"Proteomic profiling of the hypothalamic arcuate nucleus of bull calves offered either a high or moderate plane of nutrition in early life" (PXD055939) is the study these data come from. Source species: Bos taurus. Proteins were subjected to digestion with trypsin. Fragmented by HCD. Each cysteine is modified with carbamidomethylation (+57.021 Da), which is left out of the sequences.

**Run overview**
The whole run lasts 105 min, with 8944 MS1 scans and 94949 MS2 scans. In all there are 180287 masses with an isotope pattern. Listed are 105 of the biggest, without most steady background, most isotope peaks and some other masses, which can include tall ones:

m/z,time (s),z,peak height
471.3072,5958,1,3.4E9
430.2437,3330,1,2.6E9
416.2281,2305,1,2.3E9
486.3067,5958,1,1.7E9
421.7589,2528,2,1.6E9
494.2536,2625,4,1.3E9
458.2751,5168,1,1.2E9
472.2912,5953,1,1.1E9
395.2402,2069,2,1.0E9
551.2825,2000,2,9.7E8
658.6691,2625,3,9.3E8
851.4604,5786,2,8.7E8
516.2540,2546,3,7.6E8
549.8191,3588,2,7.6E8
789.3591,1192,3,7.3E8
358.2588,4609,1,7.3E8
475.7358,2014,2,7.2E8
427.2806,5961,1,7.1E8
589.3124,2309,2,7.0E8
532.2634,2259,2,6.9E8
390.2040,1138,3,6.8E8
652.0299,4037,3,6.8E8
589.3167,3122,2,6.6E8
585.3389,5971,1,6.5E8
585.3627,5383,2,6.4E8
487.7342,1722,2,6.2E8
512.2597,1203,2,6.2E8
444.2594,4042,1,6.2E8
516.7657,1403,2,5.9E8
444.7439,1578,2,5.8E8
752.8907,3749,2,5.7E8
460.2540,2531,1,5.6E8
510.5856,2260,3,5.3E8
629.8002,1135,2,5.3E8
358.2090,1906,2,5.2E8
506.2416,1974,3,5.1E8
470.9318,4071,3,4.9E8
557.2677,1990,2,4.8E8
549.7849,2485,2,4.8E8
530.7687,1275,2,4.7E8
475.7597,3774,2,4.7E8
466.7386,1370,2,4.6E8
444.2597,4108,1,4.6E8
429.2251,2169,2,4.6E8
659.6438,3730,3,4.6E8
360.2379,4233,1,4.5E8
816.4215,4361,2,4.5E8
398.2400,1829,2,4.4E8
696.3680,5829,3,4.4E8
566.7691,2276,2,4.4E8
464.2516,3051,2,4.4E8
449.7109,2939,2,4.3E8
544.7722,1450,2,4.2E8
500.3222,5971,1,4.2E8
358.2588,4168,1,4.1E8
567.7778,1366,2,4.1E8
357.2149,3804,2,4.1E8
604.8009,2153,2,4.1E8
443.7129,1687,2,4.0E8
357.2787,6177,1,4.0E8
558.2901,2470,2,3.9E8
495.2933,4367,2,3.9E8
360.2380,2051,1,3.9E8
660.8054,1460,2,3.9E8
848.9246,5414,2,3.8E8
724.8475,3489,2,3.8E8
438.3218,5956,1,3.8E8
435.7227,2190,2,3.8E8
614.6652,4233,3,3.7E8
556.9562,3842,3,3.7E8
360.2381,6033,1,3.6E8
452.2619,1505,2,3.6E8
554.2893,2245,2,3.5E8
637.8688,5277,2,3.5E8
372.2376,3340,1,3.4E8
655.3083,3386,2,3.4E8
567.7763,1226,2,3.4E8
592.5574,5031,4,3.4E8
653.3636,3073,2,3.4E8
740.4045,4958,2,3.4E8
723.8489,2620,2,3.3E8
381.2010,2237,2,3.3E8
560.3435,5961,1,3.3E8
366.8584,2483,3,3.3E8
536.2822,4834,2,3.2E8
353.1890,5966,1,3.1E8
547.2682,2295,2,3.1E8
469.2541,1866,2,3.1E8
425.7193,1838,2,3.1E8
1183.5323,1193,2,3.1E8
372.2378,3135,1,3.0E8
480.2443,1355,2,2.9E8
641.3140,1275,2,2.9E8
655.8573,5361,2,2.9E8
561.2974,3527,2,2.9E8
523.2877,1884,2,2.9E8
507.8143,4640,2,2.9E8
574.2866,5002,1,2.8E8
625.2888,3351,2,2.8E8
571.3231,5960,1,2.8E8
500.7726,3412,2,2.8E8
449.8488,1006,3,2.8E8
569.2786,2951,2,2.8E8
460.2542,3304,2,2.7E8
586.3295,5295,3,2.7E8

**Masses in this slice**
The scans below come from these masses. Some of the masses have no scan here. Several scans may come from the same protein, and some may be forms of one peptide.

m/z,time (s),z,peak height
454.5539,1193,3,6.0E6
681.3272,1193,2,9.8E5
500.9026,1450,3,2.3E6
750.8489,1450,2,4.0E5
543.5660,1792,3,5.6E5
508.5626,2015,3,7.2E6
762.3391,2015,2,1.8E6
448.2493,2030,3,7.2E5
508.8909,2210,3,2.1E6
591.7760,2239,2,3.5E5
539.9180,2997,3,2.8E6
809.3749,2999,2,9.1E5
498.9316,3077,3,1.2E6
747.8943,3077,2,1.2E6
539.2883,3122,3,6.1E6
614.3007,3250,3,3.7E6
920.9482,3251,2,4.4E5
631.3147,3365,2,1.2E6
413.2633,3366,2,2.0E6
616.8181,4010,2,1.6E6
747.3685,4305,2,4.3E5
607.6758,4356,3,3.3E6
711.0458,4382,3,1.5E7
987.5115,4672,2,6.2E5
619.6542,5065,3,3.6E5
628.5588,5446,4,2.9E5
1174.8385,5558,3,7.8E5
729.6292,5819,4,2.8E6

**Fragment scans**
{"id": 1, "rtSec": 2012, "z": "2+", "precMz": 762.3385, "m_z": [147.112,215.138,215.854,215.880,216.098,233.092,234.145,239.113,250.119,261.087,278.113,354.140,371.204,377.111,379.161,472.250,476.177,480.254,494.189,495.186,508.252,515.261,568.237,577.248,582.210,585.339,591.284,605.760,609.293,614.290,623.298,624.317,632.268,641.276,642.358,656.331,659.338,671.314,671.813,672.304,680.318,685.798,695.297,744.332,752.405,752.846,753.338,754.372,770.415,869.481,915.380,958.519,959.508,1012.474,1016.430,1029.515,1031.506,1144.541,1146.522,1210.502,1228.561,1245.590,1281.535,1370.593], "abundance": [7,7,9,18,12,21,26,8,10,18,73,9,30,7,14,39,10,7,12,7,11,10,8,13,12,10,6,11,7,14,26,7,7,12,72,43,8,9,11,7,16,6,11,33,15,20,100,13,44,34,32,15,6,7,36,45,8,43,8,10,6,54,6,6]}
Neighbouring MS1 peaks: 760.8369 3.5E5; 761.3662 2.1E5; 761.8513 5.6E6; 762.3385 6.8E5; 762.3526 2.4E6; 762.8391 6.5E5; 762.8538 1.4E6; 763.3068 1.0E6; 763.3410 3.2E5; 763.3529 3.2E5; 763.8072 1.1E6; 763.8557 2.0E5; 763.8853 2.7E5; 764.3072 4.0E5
Call: ELAGHTGYLSCCR 0.99
Peak annotations:
a2: 215.14
a5: 480.25
y3: 495.19
b5: 508.25
b10 2+: 515.26
y9-H2O 2+: 568.24
y9 2+: 577.25
y4: 582.21
b6-H2O: 591.28
y10 2+: 605.76
b6: 609.29
y11-H2O 2+: 632.27
y11 2+: 641.28
y5: 695.30
p-H2O 2+: 753.34
y7: 915.38
y8: 1016.43
b10: 1029.52
y10: 1210.50
y11: 1281.54

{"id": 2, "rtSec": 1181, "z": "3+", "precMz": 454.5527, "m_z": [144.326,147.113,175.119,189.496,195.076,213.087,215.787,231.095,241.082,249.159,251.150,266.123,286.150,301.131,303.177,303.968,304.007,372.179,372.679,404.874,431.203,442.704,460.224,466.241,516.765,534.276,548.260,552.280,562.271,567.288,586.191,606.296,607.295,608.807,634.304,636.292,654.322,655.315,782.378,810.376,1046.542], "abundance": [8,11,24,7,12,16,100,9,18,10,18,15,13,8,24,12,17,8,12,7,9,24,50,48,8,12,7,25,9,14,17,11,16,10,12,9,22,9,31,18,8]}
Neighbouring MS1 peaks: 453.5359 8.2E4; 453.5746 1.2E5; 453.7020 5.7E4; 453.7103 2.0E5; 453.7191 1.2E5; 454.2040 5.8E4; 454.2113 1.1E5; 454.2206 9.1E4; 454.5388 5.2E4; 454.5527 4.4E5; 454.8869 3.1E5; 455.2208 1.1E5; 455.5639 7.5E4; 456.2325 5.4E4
Call: EEALHQSTYQR 0.99
Peak annotations:
y1: 175.12
a2: 231.10
b2-H2O: 241.08
internal LH: 251.15
internal HQ: 266.12
y2-NH3: 286.15
y2: 303.18
y7 2+: 460.22
y3: 466.24
y8 2+: 516.77
y9 2+: 552.28
y4: 567.29
y5: 654.32
y6: 782.38

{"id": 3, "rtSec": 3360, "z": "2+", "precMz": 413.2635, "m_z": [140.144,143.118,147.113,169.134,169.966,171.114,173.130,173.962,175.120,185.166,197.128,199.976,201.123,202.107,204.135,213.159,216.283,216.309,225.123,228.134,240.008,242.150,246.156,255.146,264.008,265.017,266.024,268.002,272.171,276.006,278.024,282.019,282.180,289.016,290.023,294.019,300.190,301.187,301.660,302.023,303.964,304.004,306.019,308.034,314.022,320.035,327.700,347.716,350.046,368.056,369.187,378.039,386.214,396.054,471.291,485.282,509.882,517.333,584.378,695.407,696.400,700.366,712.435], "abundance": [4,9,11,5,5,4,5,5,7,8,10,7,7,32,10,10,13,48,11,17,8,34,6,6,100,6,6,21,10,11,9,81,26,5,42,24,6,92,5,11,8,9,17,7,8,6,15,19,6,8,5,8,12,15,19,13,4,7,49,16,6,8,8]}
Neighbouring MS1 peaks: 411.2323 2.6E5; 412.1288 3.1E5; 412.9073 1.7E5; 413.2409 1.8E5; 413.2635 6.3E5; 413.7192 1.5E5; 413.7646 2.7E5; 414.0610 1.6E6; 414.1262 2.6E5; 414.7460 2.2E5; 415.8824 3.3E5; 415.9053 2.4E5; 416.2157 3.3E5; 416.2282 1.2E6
Call: IQLGLPGK 0.99
Peak annotations:
y1: 147.11
y2: 204.14
b2-NH3: 225.12
b2: 242.15
y3: 301.19
y5: 471.29
y6: 584.38
y7-NH3: 695.41
y7: 712.44

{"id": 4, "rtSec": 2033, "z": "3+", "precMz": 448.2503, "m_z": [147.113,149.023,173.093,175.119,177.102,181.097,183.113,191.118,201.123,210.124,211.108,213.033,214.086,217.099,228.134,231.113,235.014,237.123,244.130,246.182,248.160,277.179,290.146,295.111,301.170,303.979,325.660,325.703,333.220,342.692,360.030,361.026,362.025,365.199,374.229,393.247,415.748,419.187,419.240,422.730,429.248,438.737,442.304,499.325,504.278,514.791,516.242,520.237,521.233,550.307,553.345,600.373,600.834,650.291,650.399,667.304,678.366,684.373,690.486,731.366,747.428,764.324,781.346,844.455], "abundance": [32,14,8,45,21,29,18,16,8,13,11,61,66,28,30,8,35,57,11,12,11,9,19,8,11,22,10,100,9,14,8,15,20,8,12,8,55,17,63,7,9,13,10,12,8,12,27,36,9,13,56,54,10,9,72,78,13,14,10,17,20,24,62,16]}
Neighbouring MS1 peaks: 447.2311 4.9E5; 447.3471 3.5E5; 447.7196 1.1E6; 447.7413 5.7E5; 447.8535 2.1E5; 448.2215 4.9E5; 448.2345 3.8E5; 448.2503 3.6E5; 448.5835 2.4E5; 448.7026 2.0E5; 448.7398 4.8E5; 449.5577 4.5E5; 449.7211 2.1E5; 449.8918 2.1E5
Call: AATAAILSKPEDR 0.90
Peak annotations:
y1: 175.12
b3: 244.13
y2: 290.15
y3: 419.19
y7 2+: 422.73
y9 2+: 514.79
y4: 516.24
y10 2+: 550.31
y11 2+: 600.83
y6: 731.37
y7: 844.46

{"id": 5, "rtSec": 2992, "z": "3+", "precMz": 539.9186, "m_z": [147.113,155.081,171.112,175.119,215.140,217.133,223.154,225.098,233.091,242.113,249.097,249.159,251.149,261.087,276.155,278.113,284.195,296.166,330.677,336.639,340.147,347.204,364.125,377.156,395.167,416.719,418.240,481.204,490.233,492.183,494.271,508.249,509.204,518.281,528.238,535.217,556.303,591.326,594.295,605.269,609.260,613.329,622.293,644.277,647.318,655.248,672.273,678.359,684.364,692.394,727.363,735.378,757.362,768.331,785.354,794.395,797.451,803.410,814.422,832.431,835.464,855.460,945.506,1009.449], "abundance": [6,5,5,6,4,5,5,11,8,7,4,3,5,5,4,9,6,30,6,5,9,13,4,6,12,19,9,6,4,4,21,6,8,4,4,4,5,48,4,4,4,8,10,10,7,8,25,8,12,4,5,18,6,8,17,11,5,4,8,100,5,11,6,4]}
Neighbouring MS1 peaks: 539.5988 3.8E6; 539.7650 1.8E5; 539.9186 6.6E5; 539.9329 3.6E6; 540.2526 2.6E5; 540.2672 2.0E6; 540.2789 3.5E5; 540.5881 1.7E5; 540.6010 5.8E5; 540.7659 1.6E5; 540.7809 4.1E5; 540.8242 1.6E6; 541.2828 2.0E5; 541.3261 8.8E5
Call: EHDVQNTFEEIEK 0.90
Peak annotations:
y1: 147.11
b2-H2O: 249.10
y2: 276.16
b3-H2O: 364.13
b4: 481.20
y4: 518.28
b5: 609.26
y5: 647.32
y6: 794.40
Probable second peptide in the scan: YNEQHIPGSPFTAR (3+), giving y1 175.12, b2 278.11, y3 347.20, y4 494.27, b4 535.22, y5 591.33, b5 672.27, y6 678.36, y7 735.38, b6 785.35, y8 832.43

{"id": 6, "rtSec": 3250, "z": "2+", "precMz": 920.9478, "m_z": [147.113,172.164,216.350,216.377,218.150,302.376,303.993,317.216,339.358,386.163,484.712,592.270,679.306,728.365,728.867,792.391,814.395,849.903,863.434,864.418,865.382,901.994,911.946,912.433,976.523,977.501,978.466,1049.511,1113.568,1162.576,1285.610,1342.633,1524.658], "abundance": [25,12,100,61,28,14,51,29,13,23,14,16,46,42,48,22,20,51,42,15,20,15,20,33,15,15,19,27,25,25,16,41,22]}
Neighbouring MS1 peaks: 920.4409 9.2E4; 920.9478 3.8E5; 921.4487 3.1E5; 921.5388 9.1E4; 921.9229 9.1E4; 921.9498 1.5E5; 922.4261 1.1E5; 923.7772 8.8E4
Call: AAAGDLGGDHLALSCDVAK 0.99
Peak annotations:
y1: 147.11
y2: 218.15
y3: 317.22
b5: 386.16
y5: 592.27
y6: 679.31
y14 2+: 728.37
y14 2+ M+1: 728.87
y7: 792.39
y16 2+: 814.40
y17 2+: 849.90
y8: 863.43
b10: 865.38
p-H2O 2+: 911.95
p-NH3 2+: 912.43
y9: 976.52
b11: 978.47
b12: 1049.51
y10: 1113.57
b13: 1162.58
y12: 1285.61
y13: 1342.63
b16: 1524.66

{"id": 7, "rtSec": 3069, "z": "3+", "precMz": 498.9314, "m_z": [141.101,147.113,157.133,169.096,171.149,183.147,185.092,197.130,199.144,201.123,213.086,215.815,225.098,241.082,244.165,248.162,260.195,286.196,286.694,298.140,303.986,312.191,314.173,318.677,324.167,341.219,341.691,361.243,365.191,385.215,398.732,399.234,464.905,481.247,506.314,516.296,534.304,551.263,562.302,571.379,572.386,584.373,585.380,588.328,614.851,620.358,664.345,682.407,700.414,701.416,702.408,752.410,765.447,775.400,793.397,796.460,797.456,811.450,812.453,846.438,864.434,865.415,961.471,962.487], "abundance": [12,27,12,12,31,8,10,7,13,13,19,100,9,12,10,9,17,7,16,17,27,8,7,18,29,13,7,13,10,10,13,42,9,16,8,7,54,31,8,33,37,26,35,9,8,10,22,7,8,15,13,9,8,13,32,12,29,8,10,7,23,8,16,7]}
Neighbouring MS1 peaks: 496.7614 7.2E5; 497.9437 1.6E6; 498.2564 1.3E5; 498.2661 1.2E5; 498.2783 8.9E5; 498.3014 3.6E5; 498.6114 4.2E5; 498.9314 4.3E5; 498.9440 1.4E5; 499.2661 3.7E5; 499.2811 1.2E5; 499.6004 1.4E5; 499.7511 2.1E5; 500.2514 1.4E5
Call: HSVPLPAELSSETK 0.99
Peak annotations:
y1: 147.11
b2: 225.10
y2: 248.16
internal PAE: 298.14
internal AEL: 314.17
b3: 324.17
y9 2+: 481.25
b5-H2O: 516.30
b5: 534.30
y5: 551.26
y6: 664.35
y7: 793.40
y8: 864.43
y9: 961.47

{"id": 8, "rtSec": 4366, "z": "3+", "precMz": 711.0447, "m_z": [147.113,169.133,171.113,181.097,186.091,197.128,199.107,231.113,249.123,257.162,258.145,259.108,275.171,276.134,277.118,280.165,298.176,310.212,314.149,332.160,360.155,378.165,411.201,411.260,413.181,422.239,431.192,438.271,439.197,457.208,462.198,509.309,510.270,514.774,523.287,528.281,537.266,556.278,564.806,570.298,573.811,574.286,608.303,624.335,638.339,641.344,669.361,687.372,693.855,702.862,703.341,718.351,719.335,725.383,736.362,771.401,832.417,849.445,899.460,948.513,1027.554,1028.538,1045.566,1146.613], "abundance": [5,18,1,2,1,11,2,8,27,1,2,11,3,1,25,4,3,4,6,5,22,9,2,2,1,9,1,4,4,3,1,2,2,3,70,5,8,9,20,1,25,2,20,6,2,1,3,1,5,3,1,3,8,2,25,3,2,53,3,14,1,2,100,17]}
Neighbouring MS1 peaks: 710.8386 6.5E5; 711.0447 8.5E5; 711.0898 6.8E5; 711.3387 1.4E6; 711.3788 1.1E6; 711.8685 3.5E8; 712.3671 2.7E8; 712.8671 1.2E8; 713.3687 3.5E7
Call: YLNFFTKATPLSPTVTLSM 0.35
Peak annotations:
internal PLS-H2O: 280.17
internal PLS: 298.18
y3-H2O: 332.16
y9: 948.51
y10-H2O: 1027.55
y10: 1045.57
y11: 1146.61

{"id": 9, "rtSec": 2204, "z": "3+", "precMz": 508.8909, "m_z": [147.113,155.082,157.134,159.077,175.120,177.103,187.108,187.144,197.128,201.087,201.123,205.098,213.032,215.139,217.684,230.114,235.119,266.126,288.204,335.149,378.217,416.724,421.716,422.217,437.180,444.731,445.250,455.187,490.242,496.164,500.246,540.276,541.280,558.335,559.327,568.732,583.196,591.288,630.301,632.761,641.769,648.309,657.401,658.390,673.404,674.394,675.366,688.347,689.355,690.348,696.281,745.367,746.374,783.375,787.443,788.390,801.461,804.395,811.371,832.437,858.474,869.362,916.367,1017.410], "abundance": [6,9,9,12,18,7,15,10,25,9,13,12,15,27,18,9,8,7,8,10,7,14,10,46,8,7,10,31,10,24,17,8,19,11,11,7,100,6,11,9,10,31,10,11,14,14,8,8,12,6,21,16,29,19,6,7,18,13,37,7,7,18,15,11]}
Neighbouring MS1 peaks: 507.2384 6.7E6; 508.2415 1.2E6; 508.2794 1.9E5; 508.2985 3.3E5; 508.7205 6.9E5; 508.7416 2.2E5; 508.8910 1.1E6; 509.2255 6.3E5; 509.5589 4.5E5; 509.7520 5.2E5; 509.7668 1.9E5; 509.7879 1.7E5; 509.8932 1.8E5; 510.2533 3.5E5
Call: unknown

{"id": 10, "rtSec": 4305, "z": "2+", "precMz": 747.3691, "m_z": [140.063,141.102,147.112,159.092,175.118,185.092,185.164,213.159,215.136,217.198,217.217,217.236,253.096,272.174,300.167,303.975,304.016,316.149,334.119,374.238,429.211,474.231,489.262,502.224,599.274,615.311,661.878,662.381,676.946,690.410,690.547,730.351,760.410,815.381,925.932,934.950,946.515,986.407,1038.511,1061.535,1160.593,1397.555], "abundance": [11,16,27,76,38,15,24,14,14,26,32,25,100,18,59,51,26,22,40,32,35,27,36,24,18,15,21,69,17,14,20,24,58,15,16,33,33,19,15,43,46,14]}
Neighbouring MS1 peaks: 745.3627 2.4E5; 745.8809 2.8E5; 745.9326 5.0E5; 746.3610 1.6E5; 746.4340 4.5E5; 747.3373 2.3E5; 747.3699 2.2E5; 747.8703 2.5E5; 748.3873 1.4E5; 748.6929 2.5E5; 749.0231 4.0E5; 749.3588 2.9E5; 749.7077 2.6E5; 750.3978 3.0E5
Call: WM(ox)VDSVGTLN(deam)GLGK 0.95; W(ox)MVDSVGTLN(deam)GLGK 0.05
Peak annotations (first sequence):
y1: 147.11
imm W: 159.09
b2: 334.12
y4: 374.24
y5: 489.26
y8: 760.41
y10: 946.52
y11: 1061.54
y12: 1160.59

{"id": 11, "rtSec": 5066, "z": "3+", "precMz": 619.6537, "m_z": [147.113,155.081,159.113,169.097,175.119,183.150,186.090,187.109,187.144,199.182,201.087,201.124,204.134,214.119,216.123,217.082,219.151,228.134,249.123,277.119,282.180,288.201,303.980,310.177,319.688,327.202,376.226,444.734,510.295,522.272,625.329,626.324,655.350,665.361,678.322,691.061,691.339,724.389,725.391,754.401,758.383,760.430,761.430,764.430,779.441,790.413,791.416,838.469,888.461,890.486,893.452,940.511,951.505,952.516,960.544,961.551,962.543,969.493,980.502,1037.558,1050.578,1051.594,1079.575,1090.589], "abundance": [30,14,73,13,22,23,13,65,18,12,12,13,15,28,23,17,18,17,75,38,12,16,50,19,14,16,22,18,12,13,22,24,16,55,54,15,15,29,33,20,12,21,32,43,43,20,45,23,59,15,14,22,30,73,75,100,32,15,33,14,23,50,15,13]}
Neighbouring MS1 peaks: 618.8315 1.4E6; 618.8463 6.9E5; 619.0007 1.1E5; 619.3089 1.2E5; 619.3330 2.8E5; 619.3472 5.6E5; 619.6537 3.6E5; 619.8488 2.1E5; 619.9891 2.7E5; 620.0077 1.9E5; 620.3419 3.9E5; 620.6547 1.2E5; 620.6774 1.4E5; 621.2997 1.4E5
Call: AFIHWVSQPLTCEIR 0.90
Peak annotations:
y1: 175.12
y2: 288.20
y7 2+: 444.73
y5: 678.32
b6: 754.40
y6: 791.42
y7: 888.46
y14 2+: 893.45
b8: 969.49

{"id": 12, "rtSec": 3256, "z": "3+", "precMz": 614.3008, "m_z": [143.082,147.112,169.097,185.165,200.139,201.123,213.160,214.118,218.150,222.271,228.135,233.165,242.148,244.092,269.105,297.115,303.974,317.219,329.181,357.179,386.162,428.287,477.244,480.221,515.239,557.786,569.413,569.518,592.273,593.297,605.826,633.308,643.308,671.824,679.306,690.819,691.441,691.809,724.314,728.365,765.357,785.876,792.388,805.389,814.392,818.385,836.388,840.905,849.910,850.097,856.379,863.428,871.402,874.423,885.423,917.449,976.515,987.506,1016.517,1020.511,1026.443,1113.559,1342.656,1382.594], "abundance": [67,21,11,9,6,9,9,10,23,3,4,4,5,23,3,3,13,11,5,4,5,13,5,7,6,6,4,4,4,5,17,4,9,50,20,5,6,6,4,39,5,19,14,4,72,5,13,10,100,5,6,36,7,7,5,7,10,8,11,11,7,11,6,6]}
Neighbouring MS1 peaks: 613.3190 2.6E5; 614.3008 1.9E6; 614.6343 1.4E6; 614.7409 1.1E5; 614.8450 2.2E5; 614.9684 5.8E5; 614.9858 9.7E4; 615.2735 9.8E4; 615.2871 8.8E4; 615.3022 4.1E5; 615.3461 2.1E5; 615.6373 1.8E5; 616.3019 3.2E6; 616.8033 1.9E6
Same neutral mass as scan 6, in a different charge state and at about the same time. The peaks in common include scan 6's y7, y8, y9, y10, y13, y14 2+, y16 2+ and y17 2+.
Call: AAAGDLGGDHLALSCDVAK 0.99
Peak annotations:
b2: 143.08
y1: 147.11
y2-H2O: 200.14
y2-NH3: 201.12
b3: 214.12
y2: 218.15
internal LGG: 228.14
internal AGD: 244.09
y3: 317.22
b5: 386.16
y5: 592.27
y12 2+: 643.31
y13 2+: 671.82
y6: 679.31
y14 2+: 728.37
y15 2+: 785.88
y7: 792.39
y16-H2O 2+: 805.39
y16 2+: 814.39
y17-H2O 2+: 840.91
y17 2+: 849.91
y8: 863.43
y18 2+: 885.42
y9: 976.52
y10: 1113.56
y13: 1342.66

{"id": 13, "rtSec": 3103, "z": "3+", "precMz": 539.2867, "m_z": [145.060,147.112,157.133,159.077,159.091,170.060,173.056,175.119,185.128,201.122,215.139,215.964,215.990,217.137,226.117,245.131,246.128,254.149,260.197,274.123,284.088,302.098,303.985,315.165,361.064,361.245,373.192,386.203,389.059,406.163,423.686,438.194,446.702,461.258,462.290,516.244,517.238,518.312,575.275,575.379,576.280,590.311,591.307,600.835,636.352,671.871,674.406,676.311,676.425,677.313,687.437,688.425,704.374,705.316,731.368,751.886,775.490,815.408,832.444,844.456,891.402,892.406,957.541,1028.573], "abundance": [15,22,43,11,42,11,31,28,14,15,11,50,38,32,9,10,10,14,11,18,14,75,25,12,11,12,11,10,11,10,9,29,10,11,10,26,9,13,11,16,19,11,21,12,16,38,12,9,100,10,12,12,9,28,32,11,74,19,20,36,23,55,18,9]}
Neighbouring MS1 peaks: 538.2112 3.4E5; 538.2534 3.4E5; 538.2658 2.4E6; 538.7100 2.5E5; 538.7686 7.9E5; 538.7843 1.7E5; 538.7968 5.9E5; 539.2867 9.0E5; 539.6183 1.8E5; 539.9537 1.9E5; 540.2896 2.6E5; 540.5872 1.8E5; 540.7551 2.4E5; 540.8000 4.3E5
Compared with scan 4, the neutral mass is about 273.11 Da heavier. Recurring here: that scan's y1, y4, y6, y7 and y11 2+. Moved by the same mass: that scan's b3 to 517.24 (b5 here).
Call: LCAATAAILSKPEDR 0.99
Peak annotations:
y1: 175.12
a2: 246.13
b2: 274.12
y4: 516.24
b5: 517.24
y11 2+: 600.84
y12 2+: 636.35
y13 2+: 671.87
y6: 731.37
y14 2+: 751.89
y7: 844.46
y8: 957.54
y9: 1028.57
Probable second peptide in the scan: DGEVTLTTLK (2+), giving y1 147.11, b2 173.06, y2 260.20, b3 302.10, y3 361.25, y4 462.29, y5 575.38, y6 676.43, y7 775.49

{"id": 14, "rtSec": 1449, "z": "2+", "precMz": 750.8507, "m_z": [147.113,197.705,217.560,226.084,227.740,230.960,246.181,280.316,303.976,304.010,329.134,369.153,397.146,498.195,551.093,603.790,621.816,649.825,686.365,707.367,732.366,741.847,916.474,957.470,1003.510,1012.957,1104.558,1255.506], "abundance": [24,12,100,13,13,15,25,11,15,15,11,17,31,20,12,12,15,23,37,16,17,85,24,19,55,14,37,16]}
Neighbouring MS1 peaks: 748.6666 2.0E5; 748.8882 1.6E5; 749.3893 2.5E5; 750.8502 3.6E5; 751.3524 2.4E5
Call: SN(deam)GHTSADQLNEVK 0.85
Peak annotations:
y1: 147.11
y2: 246.18
a4: 369.15
b4: 397.15
b5: 498.20
y12 2+: 649.83
p-H2O 2+: 741.85
y8: 916.47
y9: 1003.51
y10: 1104.56
b12: 1255.51

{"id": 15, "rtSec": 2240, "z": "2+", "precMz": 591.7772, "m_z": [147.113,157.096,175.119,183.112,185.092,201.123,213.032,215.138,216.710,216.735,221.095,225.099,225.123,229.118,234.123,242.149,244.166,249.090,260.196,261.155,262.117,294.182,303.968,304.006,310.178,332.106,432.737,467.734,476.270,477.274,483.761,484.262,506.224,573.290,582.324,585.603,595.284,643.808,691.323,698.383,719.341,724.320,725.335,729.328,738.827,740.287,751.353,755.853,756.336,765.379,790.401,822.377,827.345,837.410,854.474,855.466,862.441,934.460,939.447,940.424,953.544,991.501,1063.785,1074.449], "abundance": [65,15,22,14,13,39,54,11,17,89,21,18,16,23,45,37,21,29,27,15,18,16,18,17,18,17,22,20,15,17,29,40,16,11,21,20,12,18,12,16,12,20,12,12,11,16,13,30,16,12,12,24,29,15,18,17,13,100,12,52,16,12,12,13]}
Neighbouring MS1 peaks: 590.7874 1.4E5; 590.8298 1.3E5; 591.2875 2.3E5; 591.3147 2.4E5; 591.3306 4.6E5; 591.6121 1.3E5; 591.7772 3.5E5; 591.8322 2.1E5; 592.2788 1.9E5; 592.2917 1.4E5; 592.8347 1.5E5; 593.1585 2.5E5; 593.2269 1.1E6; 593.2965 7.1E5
Call: M(ox)TPLEQYER 0.99
Peak annotations:
y1: 175.12
b2-CH4SO: 185.09
a2: 221.10
b2: 249.09
y7 2+: 467.73
y4: 595.28
y5: 724.32
y6: 837.41
y7: 934.46

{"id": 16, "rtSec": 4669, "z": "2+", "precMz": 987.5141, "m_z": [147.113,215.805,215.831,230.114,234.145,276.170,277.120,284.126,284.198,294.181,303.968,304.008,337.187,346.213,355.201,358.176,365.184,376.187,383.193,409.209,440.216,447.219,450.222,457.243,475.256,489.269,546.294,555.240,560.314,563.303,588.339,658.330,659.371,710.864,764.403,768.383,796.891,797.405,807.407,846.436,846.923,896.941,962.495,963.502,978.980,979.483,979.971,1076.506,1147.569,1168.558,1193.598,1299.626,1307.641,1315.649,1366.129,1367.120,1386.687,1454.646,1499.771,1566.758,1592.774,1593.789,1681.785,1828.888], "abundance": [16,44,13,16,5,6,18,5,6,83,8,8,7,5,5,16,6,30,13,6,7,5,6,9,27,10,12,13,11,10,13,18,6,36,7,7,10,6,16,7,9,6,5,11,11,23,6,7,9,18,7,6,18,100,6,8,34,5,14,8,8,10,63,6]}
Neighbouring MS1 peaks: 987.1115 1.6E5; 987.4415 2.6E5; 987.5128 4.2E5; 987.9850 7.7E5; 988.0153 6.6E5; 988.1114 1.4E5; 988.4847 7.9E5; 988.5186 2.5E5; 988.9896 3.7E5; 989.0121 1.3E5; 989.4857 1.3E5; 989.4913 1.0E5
Call: EFVVIAPAANNDAVLSESK 0.99
Peak annotations:
y1: 147.11
y2: 234.15
b2: 277.12
internal VIA: 284.20
internal FVV: 346.21
b3-H2O: 358.18
b3: 376.19
y4: 450.22
b4-H2O: 457.24
b4: 475.26
y5: 563.30
b5: 588.34
y13 2+: 658.33
b6: 659.37
y11: 1147.57
y13: 1315.65
y14: 1386.69
y15: 1499.77

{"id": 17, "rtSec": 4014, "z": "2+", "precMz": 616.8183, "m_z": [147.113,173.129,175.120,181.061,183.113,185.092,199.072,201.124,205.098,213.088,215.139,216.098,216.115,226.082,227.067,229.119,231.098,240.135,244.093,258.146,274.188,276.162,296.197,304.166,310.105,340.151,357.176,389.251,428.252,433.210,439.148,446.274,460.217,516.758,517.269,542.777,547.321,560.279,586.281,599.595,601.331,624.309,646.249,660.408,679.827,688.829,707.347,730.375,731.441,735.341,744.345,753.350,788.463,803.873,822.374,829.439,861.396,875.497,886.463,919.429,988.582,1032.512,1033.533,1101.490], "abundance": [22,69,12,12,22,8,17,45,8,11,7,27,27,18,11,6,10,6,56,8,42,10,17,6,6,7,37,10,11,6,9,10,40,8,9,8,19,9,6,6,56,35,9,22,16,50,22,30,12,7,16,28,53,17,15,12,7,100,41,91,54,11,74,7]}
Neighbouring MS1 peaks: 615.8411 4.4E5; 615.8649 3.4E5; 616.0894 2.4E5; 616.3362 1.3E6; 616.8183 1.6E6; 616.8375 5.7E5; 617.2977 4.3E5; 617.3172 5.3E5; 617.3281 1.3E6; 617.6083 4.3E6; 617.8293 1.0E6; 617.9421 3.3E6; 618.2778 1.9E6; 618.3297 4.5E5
Call: VTLPDFNGDVR 0.99
Peak annotations:
a2: 173.13
y1: 175.12
b2-H2O: 183.11
b2: 201.12
y2: 274.19
b3-H2O: 296.20
y8 2+: 460.22
y9 2+: 516.76
y5: 560.28
internal PDFNGD: 646.25
y6: 707.35
y7: 822.37
y8: 919.43
y9: 1032.51
Probable second peptide in the scan: TVFGVEPDLTR (2+), giving y3 389.25, y5 601.33, b7 730.38, y7 829.44, y8 886.46, y9 1033.53

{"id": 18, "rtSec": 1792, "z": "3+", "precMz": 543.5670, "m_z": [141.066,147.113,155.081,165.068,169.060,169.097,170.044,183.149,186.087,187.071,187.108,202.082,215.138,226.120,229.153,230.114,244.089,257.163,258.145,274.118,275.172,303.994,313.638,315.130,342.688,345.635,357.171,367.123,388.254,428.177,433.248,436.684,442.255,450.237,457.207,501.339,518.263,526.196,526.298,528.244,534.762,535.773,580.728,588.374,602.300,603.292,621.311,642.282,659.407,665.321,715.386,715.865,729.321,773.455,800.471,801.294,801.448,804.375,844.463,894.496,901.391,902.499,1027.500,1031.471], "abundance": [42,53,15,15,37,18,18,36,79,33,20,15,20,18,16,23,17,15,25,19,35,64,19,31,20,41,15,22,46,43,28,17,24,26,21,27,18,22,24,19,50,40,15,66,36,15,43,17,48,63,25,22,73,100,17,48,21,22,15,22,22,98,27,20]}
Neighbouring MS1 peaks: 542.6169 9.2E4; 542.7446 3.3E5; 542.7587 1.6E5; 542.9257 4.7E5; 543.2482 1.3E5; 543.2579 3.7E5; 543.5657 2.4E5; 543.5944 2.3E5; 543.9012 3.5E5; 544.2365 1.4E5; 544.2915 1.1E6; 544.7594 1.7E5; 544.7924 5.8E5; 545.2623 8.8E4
Call: SWHDM(ox)QVSNAYM(ox)K 0.90
Peak annotations:
y1: 147.11
b2: 274.12
y3: 457.21
b4: 526.20
y4: 528.24
y5: 642.28
y6-CH4SO: 665.32
y6: 729.32
b6: 801.29
Probable second peptide in the scan: ANENASLLQK (2+), giving b2 186.09, b3 315.13, y3 388.25, y4 501.34, y6 659.41

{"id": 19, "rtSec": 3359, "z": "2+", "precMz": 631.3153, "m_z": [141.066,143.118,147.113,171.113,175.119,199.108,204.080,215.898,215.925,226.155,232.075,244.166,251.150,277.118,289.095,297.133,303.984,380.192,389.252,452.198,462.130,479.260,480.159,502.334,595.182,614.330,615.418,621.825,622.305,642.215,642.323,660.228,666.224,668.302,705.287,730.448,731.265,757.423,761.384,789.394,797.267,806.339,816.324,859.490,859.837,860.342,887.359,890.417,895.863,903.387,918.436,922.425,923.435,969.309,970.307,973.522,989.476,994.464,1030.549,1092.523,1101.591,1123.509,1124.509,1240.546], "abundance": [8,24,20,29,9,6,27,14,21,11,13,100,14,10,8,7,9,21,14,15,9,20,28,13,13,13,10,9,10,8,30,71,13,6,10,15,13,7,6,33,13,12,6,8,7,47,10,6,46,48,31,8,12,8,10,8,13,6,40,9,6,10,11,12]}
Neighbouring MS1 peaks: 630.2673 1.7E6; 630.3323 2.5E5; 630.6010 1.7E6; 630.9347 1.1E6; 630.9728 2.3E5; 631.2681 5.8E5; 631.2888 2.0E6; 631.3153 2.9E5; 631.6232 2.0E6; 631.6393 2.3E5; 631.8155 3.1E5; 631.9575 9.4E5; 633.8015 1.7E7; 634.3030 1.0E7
Call: CAGNEDIITLR 0.99
Peak annotations:
y1: 175.12
a2: 204.08
b2: 232.08
b3: 289.10
y3: 389.25
y4: 502.33
y5: 615.42
p-H2O 2+: 622.31
y6: 730.45
y7: 859.49
y8: 973.52
y9: 1030.55
y10: 1101.59

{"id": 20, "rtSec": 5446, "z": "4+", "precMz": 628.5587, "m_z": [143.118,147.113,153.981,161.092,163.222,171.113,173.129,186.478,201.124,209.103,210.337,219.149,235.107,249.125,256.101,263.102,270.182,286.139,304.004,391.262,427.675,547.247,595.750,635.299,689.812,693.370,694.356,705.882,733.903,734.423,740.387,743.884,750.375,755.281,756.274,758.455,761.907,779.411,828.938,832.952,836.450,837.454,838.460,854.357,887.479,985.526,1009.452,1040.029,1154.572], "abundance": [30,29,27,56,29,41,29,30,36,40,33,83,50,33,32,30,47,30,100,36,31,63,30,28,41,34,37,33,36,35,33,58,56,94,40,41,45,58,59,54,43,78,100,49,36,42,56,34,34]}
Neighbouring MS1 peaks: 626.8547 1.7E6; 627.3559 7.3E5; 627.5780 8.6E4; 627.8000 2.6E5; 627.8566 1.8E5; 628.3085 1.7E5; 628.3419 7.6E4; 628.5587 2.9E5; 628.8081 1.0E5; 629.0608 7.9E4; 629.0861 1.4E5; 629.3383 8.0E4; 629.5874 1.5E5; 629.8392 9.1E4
Call: CHEDNVVVAVDSATNQVLHFQK as its M+1 isotope 0.90
Peak annotations:
y1: 147.11
internal VVA: 270.18
internal AVD: 286.14
b7 2+: 427.68
b13-H2O 2+: 689.81
y12 2+: 694.36
y13 2+: 743.88
b6: 755.28
y14 2+: 779.41
y15 2+: 828.94
b7: 854.36

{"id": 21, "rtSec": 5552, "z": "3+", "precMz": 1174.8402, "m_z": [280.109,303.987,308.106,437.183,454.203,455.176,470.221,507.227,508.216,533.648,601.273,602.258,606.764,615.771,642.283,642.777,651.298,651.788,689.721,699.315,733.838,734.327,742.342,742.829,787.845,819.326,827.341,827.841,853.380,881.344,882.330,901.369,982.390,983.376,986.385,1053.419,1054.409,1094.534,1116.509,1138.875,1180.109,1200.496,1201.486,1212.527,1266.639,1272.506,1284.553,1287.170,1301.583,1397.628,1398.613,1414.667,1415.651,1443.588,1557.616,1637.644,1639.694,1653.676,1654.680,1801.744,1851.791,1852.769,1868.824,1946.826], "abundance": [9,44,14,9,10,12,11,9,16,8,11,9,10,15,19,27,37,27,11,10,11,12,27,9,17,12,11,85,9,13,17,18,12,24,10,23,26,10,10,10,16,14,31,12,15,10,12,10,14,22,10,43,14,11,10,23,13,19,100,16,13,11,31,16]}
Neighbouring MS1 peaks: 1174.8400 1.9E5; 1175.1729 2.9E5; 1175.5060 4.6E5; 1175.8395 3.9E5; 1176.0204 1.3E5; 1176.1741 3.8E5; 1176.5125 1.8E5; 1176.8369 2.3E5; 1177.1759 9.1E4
Call: QTFTGHESDINAICFFPNGN(deam)AFATGSDDATCR 0.50; QTFTGHESDINAICFFPN(deam)GNAFATGSDDATCR 0.10
Peak annotations (first sequence):
internal CF-CO: 280.11
internal CF: 308.11
internal CFF: 455.18
y4: 507.23
internal PNGN(deam)AF: 602.26
b11-H2O 2+: 606.76
b11 2+: 615.77
b12-H2O 2+: 642.28
b12-NH3 2+: 642.78
b12 2+: 651.30
b13-NH3 2+: 699.32
b14 2+: 787.85
y16-NH3 2+: 819.33
y16 2+: 827.84
y8: 881.34
y17 2+: 901.37
y9: 982.39
b9-NH3: 986.39
y10: 1053.42
b10: 1116.51
y11: 1200.50
b11-H2O: 1212.53
b12-NH3: 1284.55
b12: 1301.58
b13-NH3: 1397.63
b13: 1414.67
y14: 1443.59
y15: 1557.62
y16-NH3: 1637.64
y16: 1654.68
y17: 1801.74
b16-NH3: 1851.79
b16: 1868.82

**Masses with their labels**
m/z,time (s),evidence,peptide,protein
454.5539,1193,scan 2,EEALHQSTYQR,SLC7A14
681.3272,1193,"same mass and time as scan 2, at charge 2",EEALHQSTYQR,SLC7A14
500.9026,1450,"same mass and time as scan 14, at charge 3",SN(deam)GHTSADQLNEVK,RAB27A
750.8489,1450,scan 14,SN(deam)GHTSADQLNEVK,RAB27A
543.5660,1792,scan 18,SWHDM(ox)QVSNAYM(ox)K,TPD52L2
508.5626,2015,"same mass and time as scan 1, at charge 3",ELAGHTGYLSCCR,GNB1
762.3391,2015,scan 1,ELAGHTGYLSCCR,GNB1
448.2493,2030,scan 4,AATAAILSKPEDR,DDT
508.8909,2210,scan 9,unknown,-
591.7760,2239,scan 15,M(ox)TPLEQYER,APLP1
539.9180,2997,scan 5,EHDVQNTFEEIEK,CBR4
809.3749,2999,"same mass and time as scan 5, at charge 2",EHDVQNTFEEIEK,CBR4
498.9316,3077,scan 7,HSVPLPAELSSETK,APOL
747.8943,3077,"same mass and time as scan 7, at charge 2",HSVPLPAELSSETK,APOL
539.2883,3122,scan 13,LCAATAAILSKPEDR,DDT
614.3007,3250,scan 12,AAAGDLGGDHLALSCDVAK,CBR4
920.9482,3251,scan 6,AAAGDLGGDHLALSCDVAK,CBR4
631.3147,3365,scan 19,CAGNEDIITLR,PCNA
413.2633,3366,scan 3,IQLGLPGK,SLC7A14
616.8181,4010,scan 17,VTLPDFNGDVR,LBP
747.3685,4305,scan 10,WM(ox)VDSVGTLN(deam)GLGK (site uncertain),SLC7A14
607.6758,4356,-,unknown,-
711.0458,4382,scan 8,YLNFFTKATPLSPTVTLSM (only a guess),"PCNA, if the peptide is right"
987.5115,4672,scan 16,EFVVIAPAANNDAVLSESK,RAB3GAP1
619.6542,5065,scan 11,AFIHWVSQPLTCEIR,QARS1
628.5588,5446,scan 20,CHEDNVVVAVDSATNQVLHFQK as its M+1 isotope,EIF2B5
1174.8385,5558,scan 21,QTFTGHESDINAICFFPNGN(deam)AFATGSDDATCR (uncertain),"GNB1, if the peptide is right"
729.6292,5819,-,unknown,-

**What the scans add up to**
- Scans 2, 3 and 10: 3 peptides of Solute carrier family 7 member 14 (SLC7A14, A0JNI9). These scans cover residues 169-182, 546-553 and 685-695 of its 771 residues.
- Scans 4 and 13: 2 peptides of D-dopachrome decarboxylase (DDT, A5PK65). These scans cover residues 23-37 of its 118 residues.
- Scans 5, 6 and 12: 2 peptides of 3-oxoacyl-[acyl-carrier-protein] reductase (CBR4, A4IFA7). These scans cover residues 41-72 of its 237 residues.